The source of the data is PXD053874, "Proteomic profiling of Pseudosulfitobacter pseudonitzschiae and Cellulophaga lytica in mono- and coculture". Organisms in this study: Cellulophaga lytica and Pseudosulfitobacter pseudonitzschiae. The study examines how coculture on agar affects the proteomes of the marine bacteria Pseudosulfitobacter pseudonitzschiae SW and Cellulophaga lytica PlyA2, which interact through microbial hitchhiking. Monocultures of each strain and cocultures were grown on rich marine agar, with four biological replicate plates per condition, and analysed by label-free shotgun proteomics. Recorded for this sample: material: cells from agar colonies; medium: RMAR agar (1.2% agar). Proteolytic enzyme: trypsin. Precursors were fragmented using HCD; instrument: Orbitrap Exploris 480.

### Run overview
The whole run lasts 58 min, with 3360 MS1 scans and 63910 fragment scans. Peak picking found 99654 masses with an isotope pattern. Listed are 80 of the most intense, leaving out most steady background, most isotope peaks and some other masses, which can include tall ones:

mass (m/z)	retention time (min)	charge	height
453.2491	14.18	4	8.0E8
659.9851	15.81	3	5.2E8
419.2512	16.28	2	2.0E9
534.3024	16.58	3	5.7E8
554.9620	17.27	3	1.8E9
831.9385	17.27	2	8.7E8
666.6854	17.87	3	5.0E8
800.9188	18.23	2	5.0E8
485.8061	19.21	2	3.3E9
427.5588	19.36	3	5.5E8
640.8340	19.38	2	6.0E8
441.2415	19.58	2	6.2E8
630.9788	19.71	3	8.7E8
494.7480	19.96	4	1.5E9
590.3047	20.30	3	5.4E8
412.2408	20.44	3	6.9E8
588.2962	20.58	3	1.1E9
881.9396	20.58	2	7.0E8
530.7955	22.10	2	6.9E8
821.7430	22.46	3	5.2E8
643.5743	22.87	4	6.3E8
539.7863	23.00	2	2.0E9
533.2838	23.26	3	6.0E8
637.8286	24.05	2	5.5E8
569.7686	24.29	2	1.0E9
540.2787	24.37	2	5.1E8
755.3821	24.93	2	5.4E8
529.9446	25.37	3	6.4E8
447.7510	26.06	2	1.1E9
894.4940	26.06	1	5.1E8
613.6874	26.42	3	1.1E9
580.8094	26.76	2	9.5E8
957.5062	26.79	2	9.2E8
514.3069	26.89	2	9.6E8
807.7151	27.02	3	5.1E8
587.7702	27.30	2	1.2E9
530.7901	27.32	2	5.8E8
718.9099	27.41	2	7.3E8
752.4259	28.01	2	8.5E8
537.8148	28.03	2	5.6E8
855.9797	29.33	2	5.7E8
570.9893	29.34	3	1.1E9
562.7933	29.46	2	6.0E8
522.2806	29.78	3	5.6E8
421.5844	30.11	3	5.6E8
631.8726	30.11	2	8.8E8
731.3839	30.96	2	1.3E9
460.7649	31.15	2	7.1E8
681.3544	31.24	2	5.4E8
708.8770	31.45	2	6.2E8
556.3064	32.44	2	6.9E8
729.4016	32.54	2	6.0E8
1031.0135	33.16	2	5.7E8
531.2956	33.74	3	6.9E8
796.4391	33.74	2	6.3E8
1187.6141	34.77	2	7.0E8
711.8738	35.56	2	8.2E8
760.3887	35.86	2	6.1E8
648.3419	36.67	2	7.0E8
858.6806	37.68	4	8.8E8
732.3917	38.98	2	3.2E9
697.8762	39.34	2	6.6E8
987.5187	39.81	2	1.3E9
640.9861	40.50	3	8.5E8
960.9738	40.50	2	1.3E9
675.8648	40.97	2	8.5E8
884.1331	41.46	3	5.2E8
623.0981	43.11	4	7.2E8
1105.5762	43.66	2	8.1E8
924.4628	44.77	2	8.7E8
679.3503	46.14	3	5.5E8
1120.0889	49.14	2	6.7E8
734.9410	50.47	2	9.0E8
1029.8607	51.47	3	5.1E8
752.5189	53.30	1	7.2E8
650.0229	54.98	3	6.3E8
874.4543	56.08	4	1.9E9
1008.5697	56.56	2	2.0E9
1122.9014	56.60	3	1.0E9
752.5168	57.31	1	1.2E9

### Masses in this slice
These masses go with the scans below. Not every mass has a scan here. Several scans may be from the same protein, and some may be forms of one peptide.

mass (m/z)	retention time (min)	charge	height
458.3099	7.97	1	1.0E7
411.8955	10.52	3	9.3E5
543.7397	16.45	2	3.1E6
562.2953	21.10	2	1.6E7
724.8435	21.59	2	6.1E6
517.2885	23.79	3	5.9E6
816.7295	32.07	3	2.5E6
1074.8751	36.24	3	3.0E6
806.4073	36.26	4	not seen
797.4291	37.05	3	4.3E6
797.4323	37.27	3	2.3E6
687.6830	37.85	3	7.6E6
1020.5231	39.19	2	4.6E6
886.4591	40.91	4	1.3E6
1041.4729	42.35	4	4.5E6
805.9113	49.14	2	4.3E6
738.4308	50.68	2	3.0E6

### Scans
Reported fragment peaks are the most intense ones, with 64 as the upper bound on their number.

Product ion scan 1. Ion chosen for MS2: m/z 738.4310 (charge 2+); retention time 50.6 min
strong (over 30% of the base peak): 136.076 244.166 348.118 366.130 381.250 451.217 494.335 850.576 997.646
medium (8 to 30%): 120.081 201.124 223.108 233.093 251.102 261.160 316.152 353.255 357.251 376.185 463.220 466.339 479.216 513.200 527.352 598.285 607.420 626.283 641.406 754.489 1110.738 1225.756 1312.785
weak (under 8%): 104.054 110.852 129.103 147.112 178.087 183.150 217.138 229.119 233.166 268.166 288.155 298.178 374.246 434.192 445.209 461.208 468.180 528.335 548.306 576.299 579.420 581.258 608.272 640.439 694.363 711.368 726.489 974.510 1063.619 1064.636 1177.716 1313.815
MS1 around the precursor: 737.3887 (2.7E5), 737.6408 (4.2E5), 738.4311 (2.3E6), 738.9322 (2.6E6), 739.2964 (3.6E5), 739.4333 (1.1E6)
Assignments:
| m/z | ion |
|---|---|
| 147.112 | y1 +K |
| 244.166 | y2 +P |
| 357.251 | y3 +L |
| 527.352 | y5 +GL |
| 640.439 | y6 +I |
| 850.576 | y8 +LP |
| 997.646 | y9 +F |
| 1110.738 | y10 +I |
| 1225.756 | y11 +D |
| 1312.785 | y12 +S |
| 251.102 | b2 +YS |
| 366.130 | b3 +D |
| 479.216 | b4 +I |
| 626.283 | b5 +F |
| 129.103 | y1-H2O |
| 233.093 | b2-H2O |
| 348.118 | b3-H2O |
| 461.208 | b4-H2O |
| 608.272 | b5-H2O |
| 223.108 | a2 |
| 451.217 | a4 |
| 598.285 | a5 |
| 201.124 | int. DI-CO |
| 229.119 | int. DI |
| 233.166 | int. IF-CO |
| 261.160 | int. IF |
| 268.166 | int. PIG |
| 316.152 | int. SDI |
| 374.246 | int. IFL |
| 376.185 | int. DIF |
| 381.250 | int. LPIG |
| 463.220 | int. SDIF |
| 494.335 | int. PIGLL |
| 120.081 | imm. F |
| 136.076 | imm. Y |
Sequence: YSDIFLPIGLLPK
Assignment confidence: 99%
Protein: Glycosyl hydrolase-like 10 domain-containing protein (Celly_2336, F0RGV1)

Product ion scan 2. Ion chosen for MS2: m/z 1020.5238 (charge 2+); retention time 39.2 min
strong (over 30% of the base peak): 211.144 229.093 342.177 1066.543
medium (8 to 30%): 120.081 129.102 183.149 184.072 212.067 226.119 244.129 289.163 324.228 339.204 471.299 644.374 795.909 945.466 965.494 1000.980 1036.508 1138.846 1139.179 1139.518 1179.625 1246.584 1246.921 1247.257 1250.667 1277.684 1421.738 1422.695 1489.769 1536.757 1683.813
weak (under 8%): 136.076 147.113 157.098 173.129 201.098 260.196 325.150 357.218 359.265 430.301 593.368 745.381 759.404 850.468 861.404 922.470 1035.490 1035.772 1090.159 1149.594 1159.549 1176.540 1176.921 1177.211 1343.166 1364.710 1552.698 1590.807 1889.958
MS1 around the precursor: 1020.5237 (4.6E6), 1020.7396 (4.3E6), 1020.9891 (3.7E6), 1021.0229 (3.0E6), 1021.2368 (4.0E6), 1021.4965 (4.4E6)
Assignments:
| m/z | ion |
|---|---|
| 147.113 | y1 +K |
| 260.196 | y2 +I |
| 359.265 | y3 +V |
| 430.301 | y4 +A |
| 593.368 | y5 +Y |
| 850.468 | y7 +EQ |
| 965.494 | y8 +D |
| 1066.543 | y9 +T |
| 1179.625 | y10 +L |
| 1250.667 | y11 +A |
| 1364.710 | y12 +N |
| 1421.738 | y13 +G |
| 1536.757 | y14 +D |
| 1683.813 | y15 +F |
| 157.098 | b2 +GV |
| 244.129 | b3 +S |
| 357.218 | b4 +I |
| 861.404 | b9 |
| 226.119 | b3-H2O |
| 339.204 | b4-H2O |
| 129.102 | a2 |
| 120.081 | imm. F |
| 136.076 | imm. Y |
Sequence: GVSIFDGNALTDEQYAVIK
Assignment confidence: 99%
Protein: Glycosyl hydrolase-like 10 domain-containing protein (Celly_2336, F0RGV1)

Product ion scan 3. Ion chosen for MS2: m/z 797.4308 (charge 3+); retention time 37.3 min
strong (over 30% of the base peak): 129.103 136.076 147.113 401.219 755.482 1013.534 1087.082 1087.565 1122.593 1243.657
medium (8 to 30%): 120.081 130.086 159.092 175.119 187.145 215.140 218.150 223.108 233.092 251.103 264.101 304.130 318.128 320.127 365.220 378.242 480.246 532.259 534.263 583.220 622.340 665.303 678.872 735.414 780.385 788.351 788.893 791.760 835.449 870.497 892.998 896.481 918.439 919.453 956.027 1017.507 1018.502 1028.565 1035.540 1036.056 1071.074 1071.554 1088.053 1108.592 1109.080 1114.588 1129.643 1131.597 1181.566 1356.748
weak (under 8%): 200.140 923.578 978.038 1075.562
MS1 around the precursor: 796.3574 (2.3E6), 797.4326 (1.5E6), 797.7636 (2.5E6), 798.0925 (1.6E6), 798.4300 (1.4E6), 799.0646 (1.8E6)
Assignments:
| m/z | ion |
|---|---|
| 175.119 | y1 +R |
| 755.482 | y6 |
| 378.242 | y6++ |
| 870.497 | y7 +D |
| 1028.565 | y9 +GT |
| 1129.643 | y10 +T |
| 1243.657 | y11 +N |
| 622.340 | y11++ |
| 1356.748 | y12 +I |
| 678.872 | y12++ |
| 735.414 | y13++ +L |
| 892.998 | y16++ +TDV |
| 978.038 | y18++ +GI |
| 251.103 | b2 +YS |
| 1108.592 | b21++ |
| 200.140 | y3-NH3++ |
| 233.092 | b2-H2O |
| 304.130 | b3-H2O |
| 1017.507 | b10-NH3 |
| 223.108 | a2 |
| 791.760 | prec-NH3+++ |
| 136.076 | imm. Y |
Sequence: YSANGITDVLINTGTDPELLKR
Assignment confidence: 90%
Protein: Glycosyl hydrolase-like 10 domain-containing protein (Celly_2336, F0RGV1)

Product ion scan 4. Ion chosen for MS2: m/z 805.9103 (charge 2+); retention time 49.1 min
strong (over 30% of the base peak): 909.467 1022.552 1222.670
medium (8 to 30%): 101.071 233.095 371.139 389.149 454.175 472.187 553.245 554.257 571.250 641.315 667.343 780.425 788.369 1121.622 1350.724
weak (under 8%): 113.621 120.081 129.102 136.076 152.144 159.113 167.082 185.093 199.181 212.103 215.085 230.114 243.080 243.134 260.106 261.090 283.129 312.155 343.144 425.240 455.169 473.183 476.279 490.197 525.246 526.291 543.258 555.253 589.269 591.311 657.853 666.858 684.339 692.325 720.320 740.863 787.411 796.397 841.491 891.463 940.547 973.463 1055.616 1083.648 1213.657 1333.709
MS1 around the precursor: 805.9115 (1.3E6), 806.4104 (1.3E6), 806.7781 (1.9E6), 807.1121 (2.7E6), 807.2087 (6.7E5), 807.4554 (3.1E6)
Assignments:
| m/z | ion |
|---|---|
| 283.129 | y2 +TY |
| 554.257 | y4 +RD |
| 667.343 | y5 +I |
| 780.425 | y6 +L |
| 909.467 | y7 +E |
| 1022.552 | y8 +L |
| 1121.622 | y9 +V |
| 1222.670 | y10 +T |
| 1350.724 | y11 +Q |
| 261.090 | b2 +EM |
| 389.149 | b3 +Q |
| 490.197 | b4 +T |
| 589.269 | b5 +V |
| 1213.657 | b10 |
| 891.463 | y7-H2O |
| 1333.709 | y11-NH3 |
| 666.858 | y11-H2O++ |
| 243.080 | b2-H2O |
| 371.139 | b3-H2O |
| 472.187 | b4-H2O |
| 571.250 | b5-H2O |
| 684.339 | b6-H2O |
| 233.095 | a2 |
| 212.103 | int. QT-H2O |
| 230.114 | int. QT |
| 243.134 | int. LE |
| 260.106 | int. MQ |
| 101.071 | imm. Q |
| 136.076 | imm. Y |
Sequence: EMQTVLELIRDTY
Assignment confidence: 99%
Protein: Peptidase S13 D-Ala-D-Ala carboxypeptidase C (Celly_2506, F0RI42)

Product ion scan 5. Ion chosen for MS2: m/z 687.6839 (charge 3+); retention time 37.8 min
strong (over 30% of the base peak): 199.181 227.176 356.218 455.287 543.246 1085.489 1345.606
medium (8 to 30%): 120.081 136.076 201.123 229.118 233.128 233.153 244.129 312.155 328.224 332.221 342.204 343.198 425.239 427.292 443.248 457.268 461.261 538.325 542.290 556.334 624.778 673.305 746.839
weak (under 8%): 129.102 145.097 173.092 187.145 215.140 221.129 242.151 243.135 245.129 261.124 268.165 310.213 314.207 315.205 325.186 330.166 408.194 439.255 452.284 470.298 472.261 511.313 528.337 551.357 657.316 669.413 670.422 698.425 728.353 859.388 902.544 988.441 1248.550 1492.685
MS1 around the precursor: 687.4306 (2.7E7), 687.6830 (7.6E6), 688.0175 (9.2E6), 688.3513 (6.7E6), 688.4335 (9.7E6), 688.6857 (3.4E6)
Assignments:
| m/z | ion |
|---|---|
| 542.290 | y4 |
| 657.316 | y5 +D |
| 728.353 | y6 +A |
| 859.388 | y7 +M |
| 988.441 | y8 +E |
| 1085.489 | y9 +P |
| 543.246 | y9++ |
| 1248.550 | y10 +Y |
| 624.778 | y10++ |
| 1345.606 | y11 +P |
| 673.305 | y11++ |
| 1492.685 | y12 +F |
| 746.839 | y12++ |
| 227.176 | b2 +IL |
| 328.224 | b3 +T |
| 470.298 | b5 +AA |
| 310.213 | b3-H2O |
| 452.284 | b5-H2O |
| 551.357 | b6-H2O |
| 698.425 | b7-H2O |
| 199.181 | a2 |
| 145.097 | int. TA-CO |
| 173.092 | int. TA |
| 187.145 | int. LT-CO |
| 215.140 | int. LT |
| 233.128 | int. PY-CO |
| 242.151 | int. AAV |
| 244.129 | int. TAA |
| 245.129 | int. FP |
| 261.124 | int. PY |
| 343.198 | int. TAAV |
| 408.194 | int. FPY |
| 120.081 | imm. F |
| 136.076 | imm. Y |
Sequence: ILTAAVFPYPEMADHMVR
Assignment confidence: 99%
Protein: Glycosyl hydrolase-like 10 domain-containing protein (Celly_2336, F0RGV1)

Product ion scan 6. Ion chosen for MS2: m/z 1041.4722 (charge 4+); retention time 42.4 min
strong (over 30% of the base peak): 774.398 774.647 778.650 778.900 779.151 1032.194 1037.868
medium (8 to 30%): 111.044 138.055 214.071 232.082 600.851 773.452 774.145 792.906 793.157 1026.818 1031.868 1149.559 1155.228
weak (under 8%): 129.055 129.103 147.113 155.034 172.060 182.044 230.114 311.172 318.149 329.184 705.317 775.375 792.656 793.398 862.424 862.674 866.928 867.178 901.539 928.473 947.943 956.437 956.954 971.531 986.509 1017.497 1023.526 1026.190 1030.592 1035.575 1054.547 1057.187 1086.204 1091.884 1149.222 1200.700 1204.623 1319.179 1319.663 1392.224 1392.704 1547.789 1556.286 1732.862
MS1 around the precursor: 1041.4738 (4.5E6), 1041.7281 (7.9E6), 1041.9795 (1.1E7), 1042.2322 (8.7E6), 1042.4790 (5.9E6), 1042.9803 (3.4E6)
Assignments: no ion series assigned
Sequence: none found

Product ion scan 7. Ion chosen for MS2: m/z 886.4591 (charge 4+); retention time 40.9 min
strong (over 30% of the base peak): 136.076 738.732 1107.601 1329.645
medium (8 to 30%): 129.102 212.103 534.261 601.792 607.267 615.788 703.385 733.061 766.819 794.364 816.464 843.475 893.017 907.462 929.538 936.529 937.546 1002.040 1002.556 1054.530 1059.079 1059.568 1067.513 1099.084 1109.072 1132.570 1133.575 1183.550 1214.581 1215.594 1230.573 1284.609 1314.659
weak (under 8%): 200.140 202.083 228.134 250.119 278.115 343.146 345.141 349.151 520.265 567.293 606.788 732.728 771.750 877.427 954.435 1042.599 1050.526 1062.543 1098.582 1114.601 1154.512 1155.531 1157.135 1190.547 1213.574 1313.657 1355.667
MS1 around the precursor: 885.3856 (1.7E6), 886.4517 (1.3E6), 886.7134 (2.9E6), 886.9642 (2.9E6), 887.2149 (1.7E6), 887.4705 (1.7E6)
Assignments:
| m/z | ion |
|---|---|
| 703.385 | y7 |
| 816.464 | y8 +L |
| 929.538 | y9 +L |
| 843.475 | y16++ |
| 893.017 | y17++ +V |
| 936.529 | y18++ +S |
| 1002.040 | y19++ +M |
| 1059.079 | y20++ +N |
| 1107.601 | y21++ +P |
| 738.732 | y21+++ |
| 1157.135 | y22++ +V |
| 771.750 | y22+++ |
| 1114.601 | y31+++ |
| 202.083 | b2 +NS |
| 954.435 | b9 |
| 1067.513 | b10 +I |
| 534.261 | b10++ |
| 1230.573 | b11 +Y |
| 615.788 | b11++ |
| 1329.645 | b12 +V |
| 1215.594 | b22++ |
| 129.102 | y1-H2O |
| 200.140 | y2-H2O |
| 1098.582 | y21-H2O++ |
| 1099.084 | y21-NH3++ |
| 606.788 | b11-H2O++ |
| 607.267 | b11-NH3++ |
| 1355.667 | b25-NH3++ |
| 212.103 | int. PN |
| 343.146 | int. PNM |
| 345.141 | int. NTE |
| 136.076 | imm. Y |
Sequence: NSNTELHTGIYVPNMSVSDLEKAILLAKDNGAK
Assignment confidence: 90%
Protein: Glycosyl hydrolase-like 10 domain-containing protein (Celly_2336, F0RGV1)

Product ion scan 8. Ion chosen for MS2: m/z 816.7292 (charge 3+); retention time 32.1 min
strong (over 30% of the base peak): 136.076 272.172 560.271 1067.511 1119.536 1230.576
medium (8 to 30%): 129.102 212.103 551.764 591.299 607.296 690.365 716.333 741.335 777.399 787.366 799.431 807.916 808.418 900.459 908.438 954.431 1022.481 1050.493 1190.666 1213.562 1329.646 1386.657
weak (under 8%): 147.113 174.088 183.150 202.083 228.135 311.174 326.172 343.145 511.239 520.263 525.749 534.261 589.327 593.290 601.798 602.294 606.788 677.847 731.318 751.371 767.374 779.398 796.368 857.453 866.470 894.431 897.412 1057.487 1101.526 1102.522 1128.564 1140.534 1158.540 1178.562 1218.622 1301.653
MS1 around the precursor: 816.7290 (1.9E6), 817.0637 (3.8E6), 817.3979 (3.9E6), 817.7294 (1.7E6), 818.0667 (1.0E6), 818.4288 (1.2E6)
Compared with scan 7, this peptide measures about 1094.64 Da lighter. The peaks in common include scan 7's b2, b9, b10, b10++, b11 and b12. Shifted by that mass, divided by the ion's charge: that scan's y21++ to 560.271 (y10++ here).
Assignments:
| m/z | ion |
|---|---|
| 147.113 | y1 +K |
| 591.299 | y5 |
| 690.365 | y6 +V |
| 777.399 | y7 +S |
| 908.438 | y8 +M |
| 1022.481 | y9 +N |
| 1119.536 | y10 +P |
| 560.271 | y10++ |
| 202.083 | b2 +NS |
| 796.368 | b7 |
| 897.412 | b8 +T |
| 954.431 | b9 +G |
| 1067.511 | b10 +I |
| 534.261 | b10++ |
| 1230.576 | b11 +Y |
| 1329.646 | b12 +V |
| 129.102 | y1-H2O |
| 1101.526 | y10-H2O |
| 1102.522 | y10-NH3 |
| 551.764 | y10-NH3++ |
| 1050.493 | b10-NH3 |
| 525.749 | b10-NH3++ |
| 1213.562 | b11-NH3 |
| 606.788 | b11-H2O++ |
| 174.088 | a2 |
| 1301.653 | a12 |
| 212.103 | int. PN |
| 311.174 | int. VPN |
| 343.145 | int. PNM |
| 136.076 | imm. Y |
Sequence: NSNTELHTGIYVPNMSVSDLEK
Assignment confidence: 99%
Protein: Glycosyl hydrolase-like 10 domain-containing protein (Celly_2336, F0RGV1)

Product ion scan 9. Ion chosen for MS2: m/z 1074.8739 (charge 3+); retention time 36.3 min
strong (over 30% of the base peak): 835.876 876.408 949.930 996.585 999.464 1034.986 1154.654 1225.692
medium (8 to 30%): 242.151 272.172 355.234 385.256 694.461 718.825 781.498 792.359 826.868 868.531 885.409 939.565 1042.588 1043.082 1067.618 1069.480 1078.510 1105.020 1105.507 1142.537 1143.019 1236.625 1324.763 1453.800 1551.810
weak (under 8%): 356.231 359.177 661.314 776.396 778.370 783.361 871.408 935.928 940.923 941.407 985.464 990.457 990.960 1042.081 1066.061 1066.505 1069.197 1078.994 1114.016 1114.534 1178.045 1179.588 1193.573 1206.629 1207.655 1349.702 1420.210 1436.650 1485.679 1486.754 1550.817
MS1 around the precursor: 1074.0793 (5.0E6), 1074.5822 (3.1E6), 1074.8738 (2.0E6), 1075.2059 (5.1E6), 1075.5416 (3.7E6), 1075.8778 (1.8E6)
Assignments:
| m/z | ion |
|---|---|
| 272.172 | y2 +PR |
| 385.256 | y3 +L |
| 694.461 | y6 +PLV |
| 781.498 | y7 +S |
| 868.531 | y8 +S |
| 939.565 | y9 +A |
| 996.585 | y10 +G |
| 1067.618 | y11 +A |
| 1154.654 | y12 +S |
| 1225.692 | y13 +A |
| 1324.763 | y14 +V |
| 1453.800 | y15 +E |
| 661.314 | b11++ |
| 1436.650 | b12 +D |
| 718.825 | b12++ |
| 792.359 | b13++ +F |
| 835.876 | b14++ +S |
| 885.409 | b15++ +V |
| 949.930 | b16++ +E |
| 999.464 | b17++ +V |
| 1034.986 | b18++ +A |
| 1078.510 | b19++ +S |
| 1114.016 | b20++ +A |
| 1142.537 | b21++ +G |
| 1178.045 | b22++ +A |
| 783.361 | b13-H2O++ |
| 826.868 | b14-H2O++ |
| 876.408 | b15-H2O++ |
| 940.923 | b16-H2O++ |
| 941.407 | b16-NH3++ |
| 990.457 | b17-H2O++ |
| 990.960 | b17-NH3++ |
| 1069.480 | b19-H2O++ |
| 1105.020 | b20-H2O++ |
| 1105.507 | b20-NH3++ |
| 1069.197 | prec-NH3+++ |
Sequence: AIDHNLDREEQDFSVEVASAGASSPLVLPR
Assignment confidence: 99%
Protein: Ribosome maturation factor RimP (rimP, F0RCH7)

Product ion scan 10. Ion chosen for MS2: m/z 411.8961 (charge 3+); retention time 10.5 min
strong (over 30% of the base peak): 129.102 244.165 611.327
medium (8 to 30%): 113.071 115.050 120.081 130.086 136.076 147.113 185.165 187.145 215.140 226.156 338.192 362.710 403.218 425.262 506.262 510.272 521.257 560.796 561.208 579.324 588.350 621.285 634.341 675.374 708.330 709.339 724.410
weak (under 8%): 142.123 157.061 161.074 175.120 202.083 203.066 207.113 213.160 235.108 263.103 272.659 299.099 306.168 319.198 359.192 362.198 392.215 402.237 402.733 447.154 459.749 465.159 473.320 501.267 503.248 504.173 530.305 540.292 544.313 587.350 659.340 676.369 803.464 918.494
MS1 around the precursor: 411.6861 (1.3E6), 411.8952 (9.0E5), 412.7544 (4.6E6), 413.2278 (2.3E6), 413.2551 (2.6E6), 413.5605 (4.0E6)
Assignments:
| m/z | ion |
|---|---|
| 147.113 | y1 +K |
| 319.198 | y3 +TA |
| 675.374 | y6 +DQL |
| 338.192 | y6++ |
| 803.464 | y7 +K |
| 402.237 | y7++ |
| 918.494 | y8 +D |
| 459.749 | y8++ |
| 510.272 | y9++ +T |
| 560.796 | y10++ +T |
| 215.140 | b2 +LT |
| 129.102 | y1-H2O |
| 130.086 | y1-NH3 |
| 501.267 | y9-H2O++ |
| 187.145 | a2 |
Sequence: LTTDKDQLTAK
Assignment confidence: 99%
Protein: LSU ribosomal protein L21p (Celly_1130, F0RFL0)
Another precursor seems to contribute: GGSDFDPK, 2+, precursor 411.69. Ions: b2 115.050, b3 202.083, y2 244.165, y3 359.192, y4 506.262, y5 621.285

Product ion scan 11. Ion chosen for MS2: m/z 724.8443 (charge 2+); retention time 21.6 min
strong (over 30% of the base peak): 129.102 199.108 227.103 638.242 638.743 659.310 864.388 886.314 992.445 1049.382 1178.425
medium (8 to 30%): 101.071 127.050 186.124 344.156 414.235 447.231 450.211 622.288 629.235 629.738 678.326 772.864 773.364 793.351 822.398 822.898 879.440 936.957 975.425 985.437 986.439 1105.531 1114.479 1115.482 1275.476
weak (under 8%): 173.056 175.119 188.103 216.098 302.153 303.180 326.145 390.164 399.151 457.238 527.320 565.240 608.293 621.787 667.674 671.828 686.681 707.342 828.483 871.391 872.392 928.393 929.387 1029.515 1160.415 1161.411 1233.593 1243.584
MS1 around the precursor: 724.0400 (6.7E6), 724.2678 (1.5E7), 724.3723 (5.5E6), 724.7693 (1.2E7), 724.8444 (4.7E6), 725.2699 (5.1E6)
Assignments:
| m/z | ion |
|---|---|
| 175.119 | y1 +R |
| 450.211 | y3 +TC[+71.0371] |
| 565.240 | y4 +D |
| 678.326 | y5 +L |
| 793.351 | y6 +D |
| 864.388 | y7 +A |
| 992.445 | y8 +Q |
| 1105.531 | y9 +L |
| 1233.593 | y10 +Q |
| 216.098 | b2 +NT |
| 344.156 | b3 +Q |
| 457.238 | b4 +L |
| 975.425 | y8-NH3 |
| 608.293 | y10-H2O++ |
| 659.310 | y11-NH3++ |
| 326.145 | b3-H2O |
| 188.103 | a2 |
| 101.071 | imm. Q |
Sequence: NTQLQADLDTC[+71.0371]R
Assignment confidence: 90%
Protein: LSU ribosomal protein L21p (Celly_1130, F0RFL0)
Another precursor seems to contribute: IGKDIVMAVKEGGPDPDSNAR, 3+, precursor 723.71. Ions: b4 414.235, y4 447.231, b5 527.320, y8 871.391, y10 985.437, y11 1114.479

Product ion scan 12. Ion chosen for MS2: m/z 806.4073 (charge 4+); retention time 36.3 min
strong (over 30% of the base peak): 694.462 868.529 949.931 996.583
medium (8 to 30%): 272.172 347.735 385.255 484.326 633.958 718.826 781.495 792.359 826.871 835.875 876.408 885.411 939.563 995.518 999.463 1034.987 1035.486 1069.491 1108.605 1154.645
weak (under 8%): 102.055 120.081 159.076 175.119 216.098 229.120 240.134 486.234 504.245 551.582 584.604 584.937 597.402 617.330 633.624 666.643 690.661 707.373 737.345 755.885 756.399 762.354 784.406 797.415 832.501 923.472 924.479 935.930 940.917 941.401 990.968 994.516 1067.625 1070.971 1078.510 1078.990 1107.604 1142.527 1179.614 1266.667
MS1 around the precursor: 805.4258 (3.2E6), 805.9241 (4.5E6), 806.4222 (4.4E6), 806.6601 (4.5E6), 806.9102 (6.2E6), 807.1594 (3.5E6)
Same neutral mass as scan 9, in a different charge state and at about the same time. The peaks in common include that scan's y3, y6, y7, y8, y9, y10, y11 and y12.
Assignments:
| m/z | ion |
|---|---|
| 175.119 | y1 +R |
| 272.172 | y2 +P |
| 385.255 | y3 +L |
| 484.326 | y4 +V |
| 597.402 | y5 +L |
| 694.462 | y6 +P |
| 347.735 | y6++ |
| 781.495 | y7 +S |
| 868.529 | y8 +S |
| 939.563 | y9 +A |
| 996.583 | y10 +G |
| 1067.625 | y11 +A |
| 1154.645 | y12 +S |
| 718.826 | b12++ |
| 792.359 | b13++ +F |
| 835.875 | b14++ +S |
| 885.411 | b15++ +V |
| 949.931 | b16++ +E |
| 633.624 | b16+++ |
| 999.463 | b17++ +V |
| 666.643 | b17+++ |
| 1034.987 | b18++ +A |
| 1078.510 | b19++ +S |
| 1142.527 | b21++ +AG |
| 826.871 | b14-H2O++ |
| 876.408 | b15-H2O++ |
| 940.917 | b16-H2O++ |
| 1069.491 | b19-H2O++ |
| 159.076 | int. AS |
| 216.098 | int. SAG |
| 229.120 | int. ID |
| 102.055 | imm. E |
| 120.081 | imm. F |
| 633.958 | b16+++ isotope |
| 1035.486 | b18++ isotope |
Sequence: AIDHNLDREEQDFSVEVASAGASSPLVLPR
Assignment confidence: 99%
Protein: Ribosome maturation factor RimP (rimP, F0RCH7)

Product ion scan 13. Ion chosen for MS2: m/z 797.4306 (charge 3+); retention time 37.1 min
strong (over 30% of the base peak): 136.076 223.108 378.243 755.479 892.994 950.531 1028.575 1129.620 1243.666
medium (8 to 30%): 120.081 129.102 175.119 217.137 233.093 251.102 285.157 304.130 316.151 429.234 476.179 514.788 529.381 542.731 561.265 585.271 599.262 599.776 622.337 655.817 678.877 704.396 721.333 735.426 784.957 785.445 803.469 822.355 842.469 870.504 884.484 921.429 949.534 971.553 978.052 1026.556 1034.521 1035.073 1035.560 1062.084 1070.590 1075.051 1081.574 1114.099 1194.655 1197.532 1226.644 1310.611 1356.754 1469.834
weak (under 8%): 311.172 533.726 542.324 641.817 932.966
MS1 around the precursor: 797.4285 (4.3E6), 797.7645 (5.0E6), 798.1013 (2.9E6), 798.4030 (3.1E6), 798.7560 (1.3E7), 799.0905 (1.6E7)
The same precursor as scan 3 and at about the same time. The peaks in common include scan 3's y10, y11, y11++, y12, y12++, y13++, y16++ and y18++.
Assignments:
| m/z | ion |
|---|---|
| 175.119 | y1 +R |
| 529.381 | y4 +LLK |
| 755.479 | y6 +PE |
| 378.243 | y6++ |
| 870.504 | y7 +D |
| 971.553 | y8 +T |
| 1028.575 | y9 +G |
| 514.788 | y9++ |
| 1129.620 | y10 +T |
| 1243.666 | y11 +N |
| 622.337 | y11++ |
| 1356.754 | y12 +I |
| 678.877 | y12++ |
| 1469.834 | y13 +L |
| 735.426 | y13++ |
| 784.957 | y14++ +V |
| 842.469 | y15++ +D |
| 892.994 | y16++ +T |
| 949.534 | y17++ +I |
| 978.052 | y18++ +G |
| 1035.073 | y19++ +N |
| 1070.590 | y20++ +A |
| 1114.099 | y21++ +S |
| 251.102 | b2 +YS |
| 822.355 | b8 |
| 921.429 | b9 +V |
| 1034.521 | b10 +L |
| 1226.644 | y11-NH3 |
| 884.484 | y16-NH3++ |
| 1026.556 | y19-NH3++ |
| 1062.084 | y20-NH3++ |
| 233.093 | b2-H2O |
| 304.130 | b3-H2O |
| 476.179 | b5-NH3 |
| 223.108 | a2 |
| 285.157 | int. NGI |
| 316.151 | int. TDV |
| 429.234 | int. ITDV |
| 136.076 | imm. Y |
Sequence: YSANGITDVLINTGTDPELLKR
Assignment confidence: 90%
Protein: Glycosyl hydrolase-like 10 domain-containing protein (Celly_2336, F0RGV1)

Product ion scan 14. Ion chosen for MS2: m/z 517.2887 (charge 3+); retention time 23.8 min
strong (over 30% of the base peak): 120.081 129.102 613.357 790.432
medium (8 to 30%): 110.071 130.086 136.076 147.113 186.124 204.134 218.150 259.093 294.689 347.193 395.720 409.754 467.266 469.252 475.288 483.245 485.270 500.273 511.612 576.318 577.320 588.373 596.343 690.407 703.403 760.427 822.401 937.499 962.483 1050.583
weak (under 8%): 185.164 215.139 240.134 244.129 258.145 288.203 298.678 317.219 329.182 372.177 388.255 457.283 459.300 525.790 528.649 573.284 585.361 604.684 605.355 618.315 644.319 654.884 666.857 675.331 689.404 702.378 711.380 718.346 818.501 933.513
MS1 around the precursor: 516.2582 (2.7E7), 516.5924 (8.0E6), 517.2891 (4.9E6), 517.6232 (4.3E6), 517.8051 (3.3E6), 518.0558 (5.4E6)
Assignments:
| m/z | ion |
|---|---|
| 147.113 | y1 +K |
| 218.150 | y2 +A |
| 347.193 | y3 +E |
| 475.288 | y4 +K |
| 588.373 | y5 +I |
| 294.689 | y5++ |
| 703.403 | y6 +D |
| 790.432 | y7 +S |
| 395.720 | y7++ |
| 937.499 | y8 +F |
| 469.252 | y8++ |
| 1050.583 | y9 +L |
| 711.380 | y12++ +EEI |
| 258.145 | b2 +KE |
| 500.273 | b4 +EI |
| 613.357 | b5 +L |
| 760.427 | b6 +F |
| 962.483 | b8 +SD |
| 666.857 | b11++ +IKE |
| 702.378 | b12++ +A |
| 129.102 | y1-H2O |
| 130.086 | y1-NH3 |
| 329.182 | y3-H2O |
| 240.134 | b2-H2O |
| 483.245 | b4-NH3 |
| 585.361 | a5 |
| 511.612 | prec-NH3+++ |
| 259.093 | int. EE |
| 372.177 | int. EEI |
| 120.081 | imm. F |
Sequence: KEEILFSDIKEAK
Assignment confidence: 99%
Protein: Ribosome maturation factor RimP (rimP, F0RCH7)

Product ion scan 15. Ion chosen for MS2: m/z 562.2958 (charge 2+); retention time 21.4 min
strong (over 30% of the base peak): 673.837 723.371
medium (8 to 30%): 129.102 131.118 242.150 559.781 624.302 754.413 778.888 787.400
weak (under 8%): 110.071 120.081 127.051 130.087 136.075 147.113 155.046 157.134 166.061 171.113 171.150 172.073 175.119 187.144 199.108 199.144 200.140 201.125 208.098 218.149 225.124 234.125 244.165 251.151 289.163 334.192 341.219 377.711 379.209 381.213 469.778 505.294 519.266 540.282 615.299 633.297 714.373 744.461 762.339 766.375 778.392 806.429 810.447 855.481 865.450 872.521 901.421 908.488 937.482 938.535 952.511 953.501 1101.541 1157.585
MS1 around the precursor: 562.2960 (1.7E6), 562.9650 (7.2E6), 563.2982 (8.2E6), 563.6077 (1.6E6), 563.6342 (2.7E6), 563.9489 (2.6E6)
Assignments:
| m/z | ion |
|---|---|
| 147.113 | y1 +K |
| 218.149 | y2 +A |
| 381.213 | y3 +Y |
| 754.413 | y6 +PYI |
| 377.711 | y6++ |
| 952.511 | y8 +PT |
| 172.073 | b2 +GN |
| 129.102 | y1-H2O |
| 130.087 | y1-NH3 |
| 200.140 | y2-H2O |
| 201.125 | y2-NH3 |
| 155.046 | b2-NH3 |
| 136.075 | imm. Y |
Sequence: GNPTPYIYAK
Assignment confidence: 80%
Could also be: something unlisted, probability 20%
Protein: Peptidase S13 D-Ala-D-Ala carboxypeptidase C (Celly_2506, F0RI42), if the peptide is right

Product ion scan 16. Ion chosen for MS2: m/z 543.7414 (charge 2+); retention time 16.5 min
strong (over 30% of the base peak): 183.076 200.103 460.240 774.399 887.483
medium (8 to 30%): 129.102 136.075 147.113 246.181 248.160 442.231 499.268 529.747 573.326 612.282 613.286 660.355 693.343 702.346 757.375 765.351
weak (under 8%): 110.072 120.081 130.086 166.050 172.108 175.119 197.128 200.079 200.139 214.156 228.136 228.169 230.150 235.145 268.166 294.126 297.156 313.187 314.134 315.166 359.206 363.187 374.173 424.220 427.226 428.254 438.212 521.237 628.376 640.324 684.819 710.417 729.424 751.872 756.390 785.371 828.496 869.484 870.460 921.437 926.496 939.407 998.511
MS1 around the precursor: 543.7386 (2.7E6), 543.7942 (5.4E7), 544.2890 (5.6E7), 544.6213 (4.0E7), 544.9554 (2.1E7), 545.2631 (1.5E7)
Assignments: no ion series assigned
Sequence: unknown
Seems to contain ions of: AQINSLPDTK, 2+, precursor 543.79. Ions: y1 147.113, b2 200.103, y2 248.160, b3 313.187, y3 363.187, y4 460.240, y5 573.326, y6 660.355, y7 774.399, y8 887.483

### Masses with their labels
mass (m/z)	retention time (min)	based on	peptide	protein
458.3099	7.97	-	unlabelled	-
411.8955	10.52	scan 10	LTTDKDQLTAK	LSU ribosomal protein L21p (F0RFL0)
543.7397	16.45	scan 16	unlabelled	-
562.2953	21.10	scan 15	GNPTPYIYAK (uncertain)	Peptidase S13 D-Ala-D-Ala carboxypeptidase C (F0RI42), if the peptide is right
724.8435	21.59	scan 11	NTQLQADLDTC[+71.0371]R	LSU ribosomal protein L21p (F0RFL0)
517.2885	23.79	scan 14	KEEILFSDIKEAK	rimP
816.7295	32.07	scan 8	NSNTELHTGIYVPNMSVSDLEK	Glycosyl hydrolase-like 10 domain-containing protein (F0RGV1)
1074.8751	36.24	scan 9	AIDHNLDREEQDFSVEVASAGASSPLVLPR	rimP
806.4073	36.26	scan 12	AIDHNLDREEQDFSVEVASAGASSPLVLPR	rimP
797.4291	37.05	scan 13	YSANGITDVLINTGTDPELLKR	Glycosyl hydrolase-like 10 domain-containing protein (F0RGV1)
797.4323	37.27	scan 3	YSANGITDVLINTGTDPELLKR	Glycosyl hydrolase-like 10 domain-containing protein (F0RGV1)
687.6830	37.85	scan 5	ILTAAVFPYPEMADHMVR	Glycosyl hydrolase-like 10 domain-containing protein (F0RGV1)
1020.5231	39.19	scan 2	GVSIFDGNALTDEQYAVIK	Glycosyl hydrolase-like 10 domain-containing protein (F0RGV1)
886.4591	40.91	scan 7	NSNTELHTGIYVPNMSVSDLEKAILLAKDNGAK	Glycosyl hydrolase-like 10 domain-containing protein (F0RGV1)
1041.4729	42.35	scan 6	unlabelled	-
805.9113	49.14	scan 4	EMQTVLELIRDTY	Peptidase S13 D-Ala-D-Ala carboxypeptidase C (F0RI42)
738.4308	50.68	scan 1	YSDIFLPIGLLPK	Glycosyl hydrolase-like 10 domain-containing protein (F0RGV1)

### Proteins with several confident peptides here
- Scans 1, 2, 3, 5, 7, 8 and 13: 6 peptides of Glycosyl hydrolase-like 10 domain-containing protein (Celly_2336, F0RGV1). These scans cover residues 73-94, 184-196, 265-282 and 322-373 of its 380 residues.
- Scans 9, 12 and 14: 2 peptides of Ribosome maturation factor RimP (rimP, F0RCH7). These scans cover residues 54-83 and 137-149 of its 154 residues.
- Scans 10 and 11: 2 peptides of LSU ribosomal protein L21p (Celly_1130, F0RFL0). These scans cover residues 50-72 of its 199 residues.